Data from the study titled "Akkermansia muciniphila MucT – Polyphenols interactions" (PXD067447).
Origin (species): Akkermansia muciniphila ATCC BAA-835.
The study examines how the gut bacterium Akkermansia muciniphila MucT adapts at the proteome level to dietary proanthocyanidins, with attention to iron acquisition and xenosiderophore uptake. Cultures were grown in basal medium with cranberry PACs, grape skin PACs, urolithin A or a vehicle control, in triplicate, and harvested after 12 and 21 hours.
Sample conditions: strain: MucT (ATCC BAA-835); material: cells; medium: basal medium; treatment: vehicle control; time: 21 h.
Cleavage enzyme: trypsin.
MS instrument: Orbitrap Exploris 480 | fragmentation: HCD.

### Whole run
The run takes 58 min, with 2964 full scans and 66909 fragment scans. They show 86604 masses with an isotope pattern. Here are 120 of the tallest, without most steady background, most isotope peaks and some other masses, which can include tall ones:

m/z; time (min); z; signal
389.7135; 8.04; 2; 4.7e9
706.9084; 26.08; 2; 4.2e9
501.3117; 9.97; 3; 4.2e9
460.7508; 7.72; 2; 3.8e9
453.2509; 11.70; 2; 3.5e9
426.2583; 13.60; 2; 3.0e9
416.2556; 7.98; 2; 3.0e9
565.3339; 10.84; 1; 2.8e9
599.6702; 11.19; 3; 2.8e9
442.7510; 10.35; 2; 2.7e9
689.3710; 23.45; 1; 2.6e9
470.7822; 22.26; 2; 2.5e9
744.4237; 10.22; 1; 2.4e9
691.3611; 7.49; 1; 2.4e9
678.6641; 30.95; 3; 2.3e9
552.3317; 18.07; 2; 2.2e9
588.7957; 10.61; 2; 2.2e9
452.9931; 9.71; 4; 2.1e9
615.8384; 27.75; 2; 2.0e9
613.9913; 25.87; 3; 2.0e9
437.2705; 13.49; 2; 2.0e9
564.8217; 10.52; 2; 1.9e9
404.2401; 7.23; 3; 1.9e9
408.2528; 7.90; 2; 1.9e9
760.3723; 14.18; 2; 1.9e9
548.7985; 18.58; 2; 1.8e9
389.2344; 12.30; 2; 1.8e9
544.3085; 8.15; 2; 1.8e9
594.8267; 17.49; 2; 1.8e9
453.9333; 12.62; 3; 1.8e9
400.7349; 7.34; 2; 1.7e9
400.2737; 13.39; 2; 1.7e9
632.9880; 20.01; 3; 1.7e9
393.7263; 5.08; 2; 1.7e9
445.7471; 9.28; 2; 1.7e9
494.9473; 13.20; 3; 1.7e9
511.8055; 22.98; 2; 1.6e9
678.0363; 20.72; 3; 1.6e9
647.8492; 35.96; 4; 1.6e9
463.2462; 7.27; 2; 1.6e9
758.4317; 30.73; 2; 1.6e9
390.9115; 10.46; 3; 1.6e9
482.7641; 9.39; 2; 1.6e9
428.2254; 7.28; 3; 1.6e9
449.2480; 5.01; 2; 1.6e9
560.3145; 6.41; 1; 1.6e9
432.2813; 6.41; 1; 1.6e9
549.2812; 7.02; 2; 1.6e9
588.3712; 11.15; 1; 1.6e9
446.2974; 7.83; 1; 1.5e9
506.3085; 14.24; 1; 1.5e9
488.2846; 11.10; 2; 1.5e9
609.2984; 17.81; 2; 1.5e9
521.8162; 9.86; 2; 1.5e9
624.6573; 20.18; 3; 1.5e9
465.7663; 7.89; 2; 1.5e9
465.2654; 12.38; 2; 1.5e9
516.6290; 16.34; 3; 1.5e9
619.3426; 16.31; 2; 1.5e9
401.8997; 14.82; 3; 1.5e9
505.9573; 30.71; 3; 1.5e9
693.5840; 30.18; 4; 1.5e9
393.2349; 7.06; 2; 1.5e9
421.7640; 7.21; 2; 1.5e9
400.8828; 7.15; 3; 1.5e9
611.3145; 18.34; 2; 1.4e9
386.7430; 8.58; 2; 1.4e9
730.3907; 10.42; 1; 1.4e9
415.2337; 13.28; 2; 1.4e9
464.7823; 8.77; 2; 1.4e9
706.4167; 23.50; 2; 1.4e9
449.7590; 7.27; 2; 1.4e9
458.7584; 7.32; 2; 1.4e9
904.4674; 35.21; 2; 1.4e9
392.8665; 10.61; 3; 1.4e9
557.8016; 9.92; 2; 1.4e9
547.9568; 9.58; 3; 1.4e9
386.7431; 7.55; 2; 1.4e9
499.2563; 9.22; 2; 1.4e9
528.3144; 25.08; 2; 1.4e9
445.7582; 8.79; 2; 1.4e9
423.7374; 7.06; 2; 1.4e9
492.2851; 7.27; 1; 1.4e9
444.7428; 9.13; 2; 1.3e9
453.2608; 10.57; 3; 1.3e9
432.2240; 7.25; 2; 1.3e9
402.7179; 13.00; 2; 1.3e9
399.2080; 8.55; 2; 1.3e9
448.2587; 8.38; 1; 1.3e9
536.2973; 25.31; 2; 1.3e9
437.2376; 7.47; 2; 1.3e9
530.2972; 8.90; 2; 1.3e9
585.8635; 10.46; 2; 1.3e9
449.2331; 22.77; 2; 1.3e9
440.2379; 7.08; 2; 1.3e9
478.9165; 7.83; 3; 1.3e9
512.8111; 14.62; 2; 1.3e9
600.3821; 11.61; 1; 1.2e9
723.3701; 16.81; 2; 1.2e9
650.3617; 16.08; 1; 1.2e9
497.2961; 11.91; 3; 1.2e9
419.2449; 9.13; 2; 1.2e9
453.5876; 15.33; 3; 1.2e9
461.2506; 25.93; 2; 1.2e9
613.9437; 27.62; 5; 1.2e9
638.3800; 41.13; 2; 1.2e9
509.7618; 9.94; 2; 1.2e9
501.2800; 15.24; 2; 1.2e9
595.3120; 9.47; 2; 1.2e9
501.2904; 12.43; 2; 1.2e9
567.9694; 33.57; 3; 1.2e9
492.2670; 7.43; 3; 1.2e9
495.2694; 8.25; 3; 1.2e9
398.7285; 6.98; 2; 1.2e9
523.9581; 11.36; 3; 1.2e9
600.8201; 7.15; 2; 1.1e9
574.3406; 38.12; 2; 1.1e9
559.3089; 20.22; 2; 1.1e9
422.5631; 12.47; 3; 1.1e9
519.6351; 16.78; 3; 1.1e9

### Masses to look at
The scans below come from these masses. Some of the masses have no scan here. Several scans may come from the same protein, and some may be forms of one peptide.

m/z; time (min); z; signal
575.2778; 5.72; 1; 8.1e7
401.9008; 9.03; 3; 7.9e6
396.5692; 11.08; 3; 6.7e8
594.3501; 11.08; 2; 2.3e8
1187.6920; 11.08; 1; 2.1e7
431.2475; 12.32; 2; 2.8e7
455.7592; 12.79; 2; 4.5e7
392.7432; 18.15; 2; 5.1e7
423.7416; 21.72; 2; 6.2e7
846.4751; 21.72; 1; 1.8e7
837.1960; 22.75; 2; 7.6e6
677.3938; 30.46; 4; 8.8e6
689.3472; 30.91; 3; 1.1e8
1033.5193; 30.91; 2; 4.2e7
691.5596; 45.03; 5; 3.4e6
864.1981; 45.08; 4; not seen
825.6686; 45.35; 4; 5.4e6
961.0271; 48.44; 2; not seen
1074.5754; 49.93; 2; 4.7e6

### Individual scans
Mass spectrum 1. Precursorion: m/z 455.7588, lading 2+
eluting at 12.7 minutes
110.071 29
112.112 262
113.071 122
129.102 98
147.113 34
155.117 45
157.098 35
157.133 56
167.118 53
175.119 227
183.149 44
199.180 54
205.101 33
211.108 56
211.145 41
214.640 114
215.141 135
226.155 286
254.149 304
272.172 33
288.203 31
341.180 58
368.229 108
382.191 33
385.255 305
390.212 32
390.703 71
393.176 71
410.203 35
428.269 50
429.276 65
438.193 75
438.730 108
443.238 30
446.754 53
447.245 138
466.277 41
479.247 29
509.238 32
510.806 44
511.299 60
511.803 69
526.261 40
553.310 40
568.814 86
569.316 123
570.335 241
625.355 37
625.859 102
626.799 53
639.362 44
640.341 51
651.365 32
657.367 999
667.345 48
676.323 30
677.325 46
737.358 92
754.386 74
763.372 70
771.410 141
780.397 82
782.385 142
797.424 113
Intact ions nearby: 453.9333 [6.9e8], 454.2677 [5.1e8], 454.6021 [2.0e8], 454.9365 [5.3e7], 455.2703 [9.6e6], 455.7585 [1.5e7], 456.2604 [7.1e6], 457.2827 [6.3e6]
Potential peptides: {"KMVYLEK": "45%", "another sequence or form": "55%"}
Source protein: Replication restart protein PriA (priA, B2ULA1), if the peptide is right
Fragment annotation: 129.102 [y1-18]; 147.113 [y1]; 446.754 [parent-18^2+]; 447.245 [parent-17^2+]; 651.365 [y5]

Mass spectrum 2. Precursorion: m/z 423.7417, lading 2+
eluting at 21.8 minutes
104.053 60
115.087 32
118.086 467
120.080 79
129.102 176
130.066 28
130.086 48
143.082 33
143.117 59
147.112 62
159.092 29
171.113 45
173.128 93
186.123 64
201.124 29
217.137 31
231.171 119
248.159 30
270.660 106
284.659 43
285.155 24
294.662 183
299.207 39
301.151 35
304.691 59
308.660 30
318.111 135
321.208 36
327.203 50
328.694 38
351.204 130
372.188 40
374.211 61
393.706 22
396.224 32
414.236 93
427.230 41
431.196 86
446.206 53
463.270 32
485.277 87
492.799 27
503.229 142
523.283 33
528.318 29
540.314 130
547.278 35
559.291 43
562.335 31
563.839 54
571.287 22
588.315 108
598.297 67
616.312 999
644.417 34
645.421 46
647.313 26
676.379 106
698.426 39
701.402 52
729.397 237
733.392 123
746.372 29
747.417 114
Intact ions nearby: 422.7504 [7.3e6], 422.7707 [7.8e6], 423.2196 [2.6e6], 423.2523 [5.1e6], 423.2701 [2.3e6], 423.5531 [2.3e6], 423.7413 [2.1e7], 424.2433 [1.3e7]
Potential peptides: {"IGKDAMIV": "99%"}
Source protein: Large ribosomal subunit protein bL19 (rplS, B2UM93)
Fragment annotation: 104.053 [immonium M]; 118.086 [y1]; 143.117 [a2]; 171.113 [b2]; 186.123 [int GK]; 231.171 [y2]; 299.207 [b3]; 301.151 [int GKD]; 308.660 [b6^2+]; 318.111 [int DAM]; 372.188 [int GKDA]; 396.224 [b4-18]; 414.236 [b4]; 431.196 [int DAMI]; 446.206 [int KDAM]; 485.277 [b5]; 588.315 [a6]; 598.297 [b6-18]; 616.312 [b6]; 701.402 [a7]; 729.397 [b7]; 733.392 [y7]

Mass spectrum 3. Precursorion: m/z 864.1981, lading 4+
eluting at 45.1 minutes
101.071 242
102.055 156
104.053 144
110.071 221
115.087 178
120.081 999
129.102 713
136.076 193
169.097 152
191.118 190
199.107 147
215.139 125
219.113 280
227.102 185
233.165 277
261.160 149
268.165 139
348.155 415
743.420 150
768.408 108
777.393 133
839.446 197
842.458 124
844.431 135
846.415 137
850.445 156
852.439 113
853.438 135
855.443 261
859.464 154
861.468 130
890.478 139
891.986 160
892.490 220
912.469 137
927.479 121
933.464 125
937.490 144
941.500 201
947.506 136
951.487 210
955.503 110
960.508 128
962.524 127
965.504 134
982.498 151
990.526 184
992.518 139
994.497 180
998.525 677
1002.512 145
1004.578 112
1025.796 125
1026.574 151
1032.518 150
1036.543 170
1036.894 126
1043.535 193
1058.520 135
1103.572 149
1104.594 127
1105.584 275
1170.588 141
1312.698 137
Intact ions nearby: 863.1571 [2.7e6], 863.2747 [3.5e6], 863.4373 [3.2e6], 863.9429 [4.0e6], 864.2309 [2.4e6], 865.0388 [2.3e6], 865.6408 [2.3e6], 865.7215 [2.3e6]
Potential peptides: {"FAELPSSVAVLHSLLSDGERFDEWHAIRSGK": "60%", "another sequence or form": "40%"}
Source protein: Replication restart protein PriA (priA, B2ULA1), if the peptide is right
Fragment annotation: 102.055 [immonium E]; 110.071 [immonium H]; 120.081 [immonium F]; 129.102 [y1-18]; 191.118 [a2]; 219.113 [b2]; 348.155 [b3]; 844.431 [y14^2+]; 912.469 [b18^2+]; 937.490 [y8-17]; 998.525 [y27^3+]; 1058.520 [y18^2+]; 1170.588 [y20^2+]

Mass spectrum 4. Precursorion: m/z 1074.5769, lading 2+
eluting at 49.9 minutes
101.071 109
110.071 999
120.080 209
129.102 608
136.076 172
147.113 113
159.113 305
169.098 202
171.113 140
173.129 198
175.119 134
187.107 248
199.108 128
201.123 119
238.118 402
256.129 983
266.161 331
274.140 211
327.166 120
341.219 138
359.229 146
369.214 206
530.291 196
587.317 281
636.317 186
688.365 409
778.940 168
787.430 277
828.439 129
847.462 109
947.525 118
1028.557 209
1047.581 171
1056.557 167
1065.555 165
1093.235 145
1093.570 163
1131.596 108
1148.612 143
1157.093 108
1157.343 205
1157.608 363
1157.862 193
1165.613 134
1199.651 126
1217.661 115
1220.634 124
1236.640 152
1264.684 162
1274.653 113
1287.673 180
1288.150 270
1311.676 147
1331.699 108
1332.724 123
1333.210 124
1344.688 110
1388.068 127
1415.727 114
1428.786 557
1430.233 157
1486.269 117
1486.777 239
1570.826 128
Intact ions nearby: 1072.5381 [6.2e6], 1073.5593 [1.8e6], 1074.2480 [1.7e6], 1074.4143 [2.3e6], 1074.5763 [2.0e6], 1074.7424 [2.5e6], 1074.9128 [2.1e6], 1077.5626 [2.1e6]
Potential peptides: no reliable match

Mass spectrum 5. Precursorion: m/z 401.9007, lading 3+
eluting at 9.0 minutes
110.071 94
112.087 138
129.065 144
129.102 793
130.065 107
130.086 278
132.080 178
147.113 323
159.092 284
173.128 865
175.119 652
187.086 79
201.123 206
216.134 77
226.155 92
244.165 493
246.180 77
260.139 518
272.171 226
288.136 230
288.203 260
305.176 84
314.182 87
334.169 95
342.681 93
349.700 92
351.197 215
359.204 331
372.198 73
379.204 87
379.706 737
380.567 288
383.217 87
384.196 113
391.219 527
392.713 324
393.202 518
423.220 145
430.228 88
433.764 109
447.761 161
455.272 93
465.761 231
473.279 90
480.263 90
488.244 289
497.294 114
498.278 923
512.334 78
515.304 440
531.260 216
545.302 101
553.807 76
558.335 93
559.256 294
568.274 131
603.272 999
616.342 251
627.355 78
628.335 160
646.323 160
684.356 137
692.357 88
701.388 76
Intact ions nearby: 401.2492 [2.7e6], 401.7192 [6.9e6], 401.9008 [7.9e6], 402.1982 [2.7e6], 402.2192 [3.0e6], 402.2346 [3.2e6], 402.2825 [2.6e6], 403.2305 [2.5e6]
Potential peptides: {"GRIGKDAM[Oxidation]IVK": "90%"}
Source protein: Large ribosomal subunit protein bL19 (rplS, B2UM93)
Fragment annotation: 112.087 [immonium R-17]; 129.102 [y1-18]; 130.086 [y1-17]; 147.113 [y1]; 246.180 [y2]; 305.176 [b6-18^2+]; 314.182 [b6^2+]; 349.700 [b7^2+]; 380.567 [parent-64^3+]; 423.220 [b8^2+]; 512.334 [b5]; 627.355 [b6]; 692.357 [y6]

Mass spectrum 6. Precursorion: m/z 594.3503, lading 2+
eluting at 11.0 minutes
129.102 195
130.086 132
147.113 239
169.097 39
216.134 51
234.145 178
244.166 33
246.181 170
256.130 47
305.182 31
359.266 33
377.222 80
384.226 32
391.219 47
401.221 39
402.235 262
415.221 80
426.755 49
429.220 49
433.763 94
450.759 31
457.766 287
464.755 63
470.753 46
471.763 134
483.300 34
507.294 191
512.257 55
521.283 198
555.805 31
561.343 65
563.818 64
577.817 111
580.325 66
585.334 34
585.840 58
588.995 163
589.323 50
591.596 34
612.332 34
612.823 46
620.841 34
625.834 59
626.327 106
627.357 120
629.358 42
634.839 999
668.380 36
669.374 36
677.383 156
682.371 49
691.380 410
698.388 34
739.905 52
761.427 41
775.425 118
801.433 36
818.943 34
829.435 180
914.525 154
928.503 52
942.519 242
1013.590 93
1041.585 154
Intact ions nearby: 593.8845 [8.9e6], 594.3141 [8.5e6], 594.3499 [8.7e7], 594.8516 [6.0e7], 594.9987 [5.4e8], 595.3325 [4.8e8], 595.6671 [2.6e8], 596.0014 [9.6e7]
Against scan 5, the neutral mass is about 15.99 Da lighter. Shared peaks include that scan's b6, y1 and y2. Shifted by that mass, divided by the ion's charge: scan 5's b8^2+ to 415.221.
Potential peptides: {"GRIGKDAMIVK": "98%"}
Source protein: Large ribosomal subunit protein bL19 (rplS, B2UM93)
Fragment annotation: 129.102 [y1-18]; 130.086 [y1-17]; 147.113 [y1]; 246.181 [y2]; 359.266 [y3]; 415.221 [b8^2+]; 471.763 [b9^2+]; 561.343 [y5]; 585.840 [parent-17^2+]; 627.357 [b6]; 698.388 [b7]; 829.435 [b8]; 914.525 [a9]; 942.519 [b9]; 1013.590 [a10]; 1041.585 [b10]

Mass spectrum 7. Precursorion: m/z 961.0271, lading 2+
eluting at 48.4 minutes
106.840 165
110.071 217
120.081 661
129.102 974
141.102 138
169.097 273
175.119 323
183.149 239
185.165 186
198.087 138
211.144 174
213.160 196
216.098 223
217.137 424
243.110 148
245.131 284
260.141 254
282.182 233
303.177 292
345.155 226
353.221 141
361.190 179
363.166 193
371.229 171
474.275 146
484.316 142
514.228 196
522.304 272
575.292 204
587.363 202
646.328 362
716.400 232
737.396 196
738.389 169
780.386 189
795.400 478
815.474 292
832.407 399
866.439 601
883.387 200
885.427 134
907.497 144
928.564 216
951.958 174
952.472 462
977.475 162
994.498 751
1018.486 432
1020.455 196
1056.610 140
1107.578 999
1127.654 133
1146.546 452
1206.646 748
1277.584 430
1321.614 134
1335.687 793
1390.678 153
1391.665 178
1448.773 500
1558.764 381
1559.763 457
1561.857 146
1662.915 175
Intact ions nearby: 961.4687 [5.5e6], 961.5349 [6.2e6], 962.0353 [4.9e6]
Potential peptides: not identified
A peptide near this m/z would explain some peaks: QSFPALMQWWAAQNSR (2+, m/z 960.96): 175.119 [y1]; 216.098 [b2]; 363.166 [b3]; 575.292 [y5]; 646.328 [y6]; 832.407 [y7]; 1018.486 [y8]; 1146.546 [y9]; 1277.584 [y10]; 1558.764 [y13]

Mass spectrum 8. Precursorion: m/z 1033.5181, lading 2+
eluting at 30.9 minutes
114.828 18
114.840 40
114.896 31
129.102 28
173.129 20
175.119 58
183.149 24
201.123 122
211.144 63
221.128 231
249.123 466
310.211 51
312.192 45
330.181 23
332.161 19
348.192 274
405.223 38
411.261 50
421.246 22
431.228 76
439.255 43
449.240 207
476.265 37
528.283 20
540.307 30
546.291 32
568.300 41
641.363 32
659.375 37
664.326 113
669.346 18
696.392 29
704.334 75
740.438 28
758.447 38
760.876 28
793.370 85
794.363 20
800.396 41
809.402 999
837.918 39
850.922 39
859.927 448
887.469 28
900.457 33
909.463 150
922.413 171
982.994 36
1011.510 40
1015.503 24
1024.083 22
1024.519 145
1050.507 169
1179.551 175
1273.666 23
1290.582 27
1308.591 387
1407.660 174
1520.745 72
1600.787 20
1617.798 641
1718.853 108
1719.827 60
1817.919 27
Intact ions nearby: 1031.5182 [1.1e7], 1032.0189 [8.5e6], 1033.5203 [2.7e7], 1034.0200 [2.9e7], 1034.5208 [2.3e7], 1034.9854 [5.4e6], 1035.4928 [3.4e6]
Potential peptides: {"TFVTPLVEEKEEGMAMVR": "99%"}
Source protein: Phage holin family protein (Amuc_0163, B2ULW3)
Fragment annotation: 173.129 [int VT-28]; 175.119 [y1]; 183.149 [int PL-28]; 201.123 [int VT]; 211.144 [int PL]; 221.128 [a2]; 249.123 [b2]; 310.211 [int PLV]; 312.192 [int TPL]; 330.181 [b3-18]; 348.192 [b3]; 411.261 [int VTPL]; 421.246 [a4]; 431.228 [b4-18]; 439.255 [int PLVE]; 449.240 [b4]; 476.265 [y4]; 528.283 [b5-18]; 546.291 [b5]; 568.300 [int PLVEE]; 641.363 [b6-18]; 659.375 [b6]; 664.326 [y6]; 696.392 [int PLVEEK]; 704.334 [y12^2+]; 740.438 [b7-18]; 758.447 [b7]; 760.876 [y13^2+]; 793.370 [y7]; 800.396 [y14-18^2+]; 809.402 [y14^2+]; 850.922 [y15-18^2+]; 859.927 [y15^2+]; 900.457 [y16-18^2+]; 909.463 [y16^2+]; 922.413 [y8]; 982.994 [y17^2+]; 1024.519 [parent-18^2+]; 1050.507 [y9]; 1179.551 [y10]; 1273.666 [b11]; 1290.582 [y11-18]; 1308.591 [y11]; 1407.660 [y12]; 1520.745 [y13]; 1617.798 [y14]; 1718.853 [y15]; 1817.919 [y16]

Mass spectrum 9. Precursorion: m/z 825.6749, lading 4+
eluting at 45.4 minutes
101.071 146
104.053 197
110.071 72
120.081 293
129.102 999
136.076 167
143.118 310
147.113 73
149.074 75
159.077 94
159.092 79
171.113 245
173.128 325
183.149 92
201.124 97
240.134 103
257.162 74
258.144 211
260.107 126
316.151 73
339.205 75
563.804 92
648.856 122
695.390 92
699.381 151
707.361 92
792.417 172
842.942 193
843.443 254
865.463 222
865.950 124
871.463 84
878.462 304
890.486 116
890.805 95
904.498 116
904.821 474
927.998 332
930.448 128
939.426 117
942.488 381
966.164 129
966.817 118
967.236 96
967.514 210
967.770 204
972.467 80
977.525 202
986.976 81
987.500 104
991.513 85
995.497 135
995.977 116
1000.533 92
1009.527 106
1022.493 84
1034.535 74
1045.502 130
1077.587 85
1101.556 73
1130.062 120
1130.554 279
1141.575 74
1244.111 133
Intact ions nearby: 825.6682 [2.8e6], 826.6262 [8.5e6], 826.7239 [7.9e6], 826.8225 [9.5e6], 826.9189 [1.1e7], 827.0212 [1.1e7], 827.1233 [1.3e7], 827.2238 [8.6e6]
Potential peptides: {"SAVFAPLQNLGLVIVDEEHDASYKQESSPR": "60%", "another sequence or form": "40%"}
Source protein: Replication restart protein PriA (priA, B2ULA1), if the peptide is right
Fragment annotation: 101.071 [immonium Q]; 110.071 [immonium H]; 120.081 [immonium F]; 136.076 [immonium Y]; 159.077 [b2]; 240.134 [b3-18]; 258.144 [b3]; 1101.556 [y19^2+]; 1130.062 [y20^2+]

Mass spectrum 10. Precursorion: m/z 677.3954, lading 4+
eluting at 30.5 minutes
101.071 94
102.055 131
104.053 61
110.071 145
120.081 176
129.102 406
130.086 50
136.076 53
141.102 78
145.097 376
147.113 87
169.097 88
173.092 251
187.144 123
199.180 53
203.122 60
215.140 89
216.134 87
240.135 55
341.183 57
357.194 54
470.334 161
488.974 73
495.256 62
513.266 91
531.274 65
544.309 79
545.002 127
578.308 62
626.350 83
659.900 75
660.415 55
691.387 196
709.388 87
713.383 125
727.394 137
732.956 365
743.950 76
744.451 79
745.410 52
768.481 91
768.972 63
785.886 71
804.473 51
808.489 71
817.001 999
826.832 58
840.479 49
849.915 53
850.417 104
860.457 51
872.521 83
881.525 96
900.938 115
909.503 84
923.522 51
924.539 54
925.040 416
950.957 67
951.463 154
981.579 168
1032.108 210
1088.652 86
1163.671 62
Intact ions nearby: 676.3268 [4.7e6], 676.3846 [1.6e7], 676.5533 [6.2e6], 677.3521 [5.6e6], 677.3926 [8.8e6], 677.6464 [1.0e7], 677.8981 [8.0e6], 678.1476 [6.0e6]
Potential peptides: {"TATGTVLTLSEPAPAWKDRLKPILK": "99%"}
Source protein: Replication restart protein PriA (priA, B2ULA1)
Fragment annotation: 102.055 [immonium E]; 129.102 [y1-18]; 130.086 [y1-17]; 141.102 [int PA-28]; 145.097 [a2]; 147.113 [y1]; 169.097 [int PA]; 173.092 [b2]; 187.144 [y3^2+]; 215.140 [int LT]; 240.135 [int APA]; 470.334 [y4]; 488.974 [y12^3+]; 513.266 [b6-18]; 531.274 [b6]; 545.002 [y14^3+]; 626.350 [b7-18]; 727.394 [b8-18]; 732.956 [y12^2+]; 745.410 [b8]; 768.481 [y13^2+]; 808.489 [y14-17^2+]; 817.001 [y14^2+]; 840.479 [b9-18]; 872.521 [y15-18^2+]; 881.525 [y15^2+]; 925.040 [y16^2+]; 981.579 [y17^2+]; 1032.108 [y18^2+]; 1088.652 [y19^2+]

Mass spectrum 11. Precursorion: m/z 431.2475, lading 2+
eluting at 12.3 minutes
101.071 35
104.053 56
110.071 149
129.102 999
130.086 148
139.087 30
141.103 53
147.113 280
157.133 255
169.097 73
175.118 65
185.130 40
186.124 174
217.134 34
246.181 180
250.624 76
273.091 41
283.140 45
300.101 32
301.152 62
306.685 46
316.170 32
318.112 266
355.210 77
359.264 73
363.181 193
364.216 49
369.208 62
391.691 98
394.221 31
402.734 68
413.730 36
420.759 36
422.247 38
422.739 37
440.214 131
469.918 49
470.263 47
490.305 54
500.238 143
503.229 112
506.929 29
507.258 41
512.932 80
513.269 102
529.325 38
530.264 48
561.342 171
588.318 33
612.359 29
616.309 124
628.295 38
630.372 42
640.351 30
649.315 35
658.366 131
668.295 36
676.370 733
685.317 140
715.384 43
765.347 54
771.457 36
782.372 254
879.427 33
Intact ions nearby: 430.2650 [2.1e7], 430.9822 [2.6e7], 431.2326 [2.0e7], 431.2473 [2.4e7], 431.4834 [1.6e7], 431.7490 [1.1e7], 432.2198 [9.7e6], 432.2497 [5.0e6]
Compared with scan 6, the neutral mass is about 326.21 Da lighter. The peaks in common include scan 6's y1, y2, y3 and y5. Moved by the same mass: scan 6's b6 to 301.152 (b3 here), b8 to 503.229 (b5 here), b9 to 616.309 (b6 here), b10 to 715.384 (b7 here).
Potential peptides: {"GKDAMIVK": "99%"}
Source protein: Large ribosomal subunit protein bL19 (rplS, B2UM93)
Fragment annotation: 104.053 [immonium M]; 129.102 [y1-18]; 130.086 [y1-17]; 147.113 [y1]; 169.097 [b2-17]; 186.124 [b2]; 246.181 [y2]; 283.140 [b3-18]; 301.152 [b3]; 316.170 [int AMI]; 318.112 [int DAM]; 359.264 [y3]; 394.221 [y7-17^2+]; 402.734 [y7^2+]; 422.247 [parent-18^2+]; 490.305 [y4]; 503.229 [b5]; 561.342 [y5]; 588.318 [a6]; 616.309 [b6]; 658.366 [y6-18]; 676.370 [y6]; 715.384 [b7]

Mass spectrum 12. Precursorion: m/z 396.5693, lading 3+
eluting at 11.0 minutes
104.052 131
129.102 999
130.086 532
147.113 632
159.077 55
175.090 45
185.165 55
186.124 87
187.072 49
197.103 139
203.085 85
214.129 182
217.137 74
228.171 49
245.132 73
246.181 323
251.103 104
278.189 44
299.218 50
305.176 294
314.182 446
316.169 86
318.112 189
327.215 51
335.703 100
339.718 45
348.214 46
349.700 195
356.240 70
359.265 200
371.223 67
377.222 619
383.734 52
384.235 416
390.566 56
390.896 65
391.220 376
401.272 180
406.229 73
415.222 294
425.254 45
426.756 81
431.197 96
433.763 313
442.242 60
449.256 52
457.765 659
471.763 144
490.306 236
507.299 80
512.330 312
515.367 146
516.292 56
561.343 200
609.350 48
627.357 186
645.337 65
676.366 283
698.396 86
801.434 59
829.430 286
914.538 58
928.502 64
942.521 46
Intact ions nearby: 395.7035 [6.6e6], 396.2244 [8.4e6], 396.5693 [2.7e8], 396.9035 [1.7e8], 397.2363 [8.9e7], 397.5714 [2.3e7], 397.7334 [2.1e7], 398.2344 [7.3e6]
Same neutral mass as scan 6, in a different charge state and at about the same time. The peaks in common include that scan's b8, b8^2+, b9, b9^2+, y1, y2, y3 and y5.
Potential peptides: {"GRIGKDAMIVK": "99%"}
Source protein: Large ribosomal subunit protein bL19 (rplS, B2UM93)
Fragment annotation: 104.052 [immonium M]; 129.102 [y1-18]; 130.086 [y1-17]; 147.113 [y1]; 159.077 [int DA-28]; 175.090 [int AM-28]; 186.124 [int GK]; 187.072 [int DA]; 197.103 [b2-17]; 203.085 [int AM]; 214.129 [b2]; 217.137 [int MI-28]; 228.171 [y2-18]; 245.132 [int MI]; 246.181 [y2]; 299.218 [a3]; 305.176 [b6-18^2+]; 314.182 [b6^2+]; 316.169 [int AMI]; 318.112 [int DAM]; 327.215 [b3]; 349.700 [b7^2+]; 356.240 [a4]; 359.265 [y3]; 384.235 [b4]; 390.566 [parent-18^3+]; 390.896 [parent-17^3+]; 415.222 [b8^2+]; 431.197 [int DAMI]; 471.763 [b9^2+]; 490.306 [y4]; 512.330 [b5]; 561.343 [y5]; 609.350 [b6-18]; 627.357 [b6]; 676.366 [y6]; 698.396 [b7]; 829.430 [b8]; 942.521 [b9]

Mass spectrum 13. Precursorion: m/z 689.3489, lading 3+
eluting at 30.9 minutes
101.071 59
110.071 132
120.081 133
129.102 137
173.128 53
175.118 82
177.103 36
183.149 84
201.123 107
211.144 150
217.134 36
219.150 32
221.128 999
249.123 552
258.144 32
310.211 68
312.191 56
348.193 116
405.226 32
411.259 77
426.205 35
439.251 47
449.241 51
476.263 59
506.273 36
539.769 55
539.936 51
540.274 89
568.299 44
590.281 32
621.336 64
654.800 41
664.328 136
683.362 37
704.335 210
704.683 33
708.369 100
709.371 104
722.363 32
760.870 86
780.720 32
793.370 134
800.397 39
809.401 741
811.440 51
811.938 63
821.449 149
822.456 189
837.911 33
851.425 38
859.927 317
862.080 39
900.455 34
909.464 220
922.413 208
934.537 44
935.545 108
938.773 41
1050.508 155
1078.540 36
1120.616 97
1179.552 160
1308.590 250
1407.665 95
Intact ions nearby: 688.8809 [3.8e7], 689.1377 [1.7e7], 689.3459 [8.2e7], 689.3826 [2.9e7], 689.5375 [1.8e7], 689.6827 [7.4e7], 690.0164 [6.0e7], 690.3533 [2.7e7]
The same neutral mass as scan 8, at another charge and at about the same time. Recurring here: scan 8's y10, y11, y12, y12^2+, y13^2+, y14^2+, y15^2+ and y16^2+.
Potential peptides: {"TFVTPLVEEKEEGMAMVR": "99%"}
Source protein: Phage holin family protein (Amuc_0163, B2ULW3)
Fragment annotation: 120.081 [immonium F]; 173.128 [int VT-28]; 175.118 [y1]; 183.149 [int PL-28]; 201.123 [int VT]; 211.144 [int PL]; 221.128 [a2]; 249.123 [b2]; 310.211 [int PLV]; 312.191 [int TPL]; 348.193 [b3]; 405.226 [y3]; 411.259 [int VTPL]; 449.241 [b4]; 476.263 [y4]; 568.299 [int PLVEE]; 590.281 [y10^2+]; 654.800 [y11^2+]; 664.328 [y6]; 704.335 [y12^2+]; 760.870 [y13^2+]; 793.370 [y7]; 800.397 [y14-18^2+]; 809.401 [y14^2+]; 859.927 [y15^2+]; 900.455 [y16-18^2+]; 909.464 [y16^2+]; 922.413 [y8]; 1050.508 [y9]; 1179.552 [y10]; 1308.590 [y11]; 1407.665 [y12]
Probable second peptide in the scan: SGIGQILSPSVYR (2+, m/z 688.88): 258.144 [b3]; 621.336 [y5]; 708.369 [y6]; 821.449 [y7]; 934.537 [y8]

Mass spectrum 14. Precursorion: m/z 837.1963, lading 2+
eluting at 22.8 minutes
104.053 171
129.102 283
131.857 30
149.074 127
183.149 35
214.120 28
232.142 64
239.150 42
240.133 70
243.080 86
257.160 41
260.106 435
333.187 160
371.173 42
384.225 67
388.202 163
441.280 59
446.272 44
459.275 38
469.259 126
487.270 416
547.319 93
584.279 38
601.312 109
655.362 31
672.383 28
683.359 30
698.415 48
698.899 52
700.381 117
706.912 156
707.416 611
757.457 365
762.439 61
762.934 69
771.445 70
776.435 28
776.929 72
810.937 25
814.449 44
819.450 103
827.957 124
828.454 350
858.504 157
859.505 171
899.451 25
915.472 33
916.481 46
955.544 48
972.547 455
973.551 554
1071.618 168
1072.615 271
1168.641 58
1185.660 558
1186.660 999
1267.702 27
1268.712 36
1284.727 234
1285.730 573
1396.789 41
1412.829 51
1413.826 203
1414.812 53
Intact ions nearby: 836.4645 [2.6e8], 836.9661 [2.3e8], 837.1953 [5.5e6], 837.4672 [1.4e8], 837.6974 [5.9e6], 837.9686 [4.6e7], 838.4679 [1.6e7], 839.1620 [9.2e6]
Potential peptides: not identified
A peptide near this m/z would explain some peaks: MQKVNVNTPITITGR (2+, m/z 836.47): 232.142 [y2]; 260.106 [b2]; 333.187 [y3]; 388.202 [b3]; 446.272 [y4]; 487.270 [b4]; 547.319 [y5]; 601.312 [b5]; 700.381 [b6]; 757.457 [y7]; 858.504 [y8]; 915.472 [b8]; 972.547 [y9]; 1071.618 [y10]; 1185.660 [y11]; 1284.727 [y12]; 1412.829 [y13]

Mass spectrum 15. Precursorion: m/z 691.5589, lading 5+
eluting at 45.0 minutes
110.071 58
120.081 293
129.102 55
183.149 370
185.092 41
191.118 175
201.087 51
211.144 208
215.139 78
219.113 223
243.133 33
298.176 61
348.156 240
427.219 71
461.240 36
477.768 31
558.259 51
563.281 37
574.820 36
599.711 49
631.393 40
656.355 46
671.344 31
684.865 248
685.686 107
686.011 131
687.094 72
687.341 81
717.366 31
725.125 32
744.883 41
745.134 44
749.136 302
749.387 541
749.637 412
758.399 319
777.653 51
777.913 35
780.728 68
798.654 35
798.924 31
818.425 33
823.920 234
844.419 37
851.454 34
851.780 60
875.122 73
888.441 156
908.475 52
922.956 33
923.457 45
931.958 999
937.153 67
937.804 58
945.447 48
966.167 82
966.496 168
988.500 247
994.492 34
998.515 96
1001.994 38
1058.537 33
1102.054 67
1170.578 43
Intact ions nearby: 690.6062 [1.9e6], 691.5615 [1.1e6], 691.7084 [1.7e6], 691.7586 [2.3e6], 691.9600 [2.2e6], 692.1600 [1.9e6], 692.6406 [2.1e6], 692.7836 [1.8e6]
Potential peptides: {"FAELPSSVAVLHSLLSDGERFDEWHAIRSGK": "99%"}
Source protein: Replication restart protein PriA (priA, B2ULA1)
Fragment annotation: 110.071 [immonium H]; 120.081 [immonium F]; 129.102 [y1-18]; 191.118 [a2]; 219.113 [b2]; 298.176 [int LPS]; 348.156 [b3]; 427.219 [int ELPS]; 461.240 [b4]; 477.768 [y8^2+]; 563.281 [y14^3+]; 631.393 [y6]; 780.728 [y20^3+]; 818.425 [y21^3+]; 844.419 [y14^2+]; 851.454 [y22^3+]; 875.122 [y23^3+]; 937.153 [y25^3+]; 945.447 [y16^2+]; 966.167 [y26^3+]; 966.496 [y26^3+ isotope]; 998.515 [y27^3+]; 1001.994 [y17^2+]; 1058.537 [y18^2+]; 1102.054 [y19^2+]; 1170.578 [y20^2+]

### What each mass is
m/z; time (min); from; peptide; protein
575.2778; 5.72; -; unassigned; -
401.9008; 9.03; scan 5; GRIGKDAM[Oxidation]IVK; rplS
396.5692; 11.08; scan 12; GRIGKDAMIVK; rplS
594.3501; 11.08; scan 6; GRIGKDAMIVK; rplS
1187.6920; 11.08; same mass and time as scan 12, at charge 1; GRIGKDAMIVK; rplS
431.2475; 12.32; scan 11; GKDAMIVK; rplS
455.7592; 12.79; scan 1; KMVYLEK (only a guess); priA, if the peptide is right
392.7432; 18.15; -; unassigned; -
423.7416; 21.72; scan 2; IGKDAMIV; rplS
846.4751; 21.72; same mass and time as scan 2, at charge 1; IGKDAMIV; rplS
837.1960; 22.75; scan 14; unassigned; -
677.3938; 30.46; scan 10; TATGTVLTLSEPAPAWKDRLKPILK; priA
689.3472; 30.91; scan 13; TFVTPLVEEKEEGMAMVR; Phage holin family protein (B2ULW3)
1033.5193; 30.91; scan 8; TFVTPLVEEKEEGMAMVR; Phage holin family protein (B2ULW3)
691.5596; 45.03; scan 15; FAELPSSVAVLHSLLSDGERFDEWHAIRSGK; priA
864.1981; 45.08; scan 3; FAELPSSVAVLHSLLSDGERFDEWHAIRSGK (uncertain); priA, if the peptide is right
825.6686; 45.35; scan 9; SAVFAPLQNLGLVIVDEEHDASYKQESSPR (uncertain); priA, if the peptide is right
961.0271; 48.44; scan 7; unassigned; -
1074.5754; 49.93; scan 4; unassigned; -

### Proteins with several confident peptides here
- Scans 2, 5, 6, 11 and 12: 3 peptides of Large ribosomal subunit protein bL19 (rplS, B2UM93). These scans cover residues 101-111 of its 115 residues.
- Scans 10 and 15: 2 peptides of Replication restart protein PriA (priA, B2ULA1). These scans cover residues 41-65 and 272-302 of its 738 residues. Scans 1, 3 and 9 may belong here too.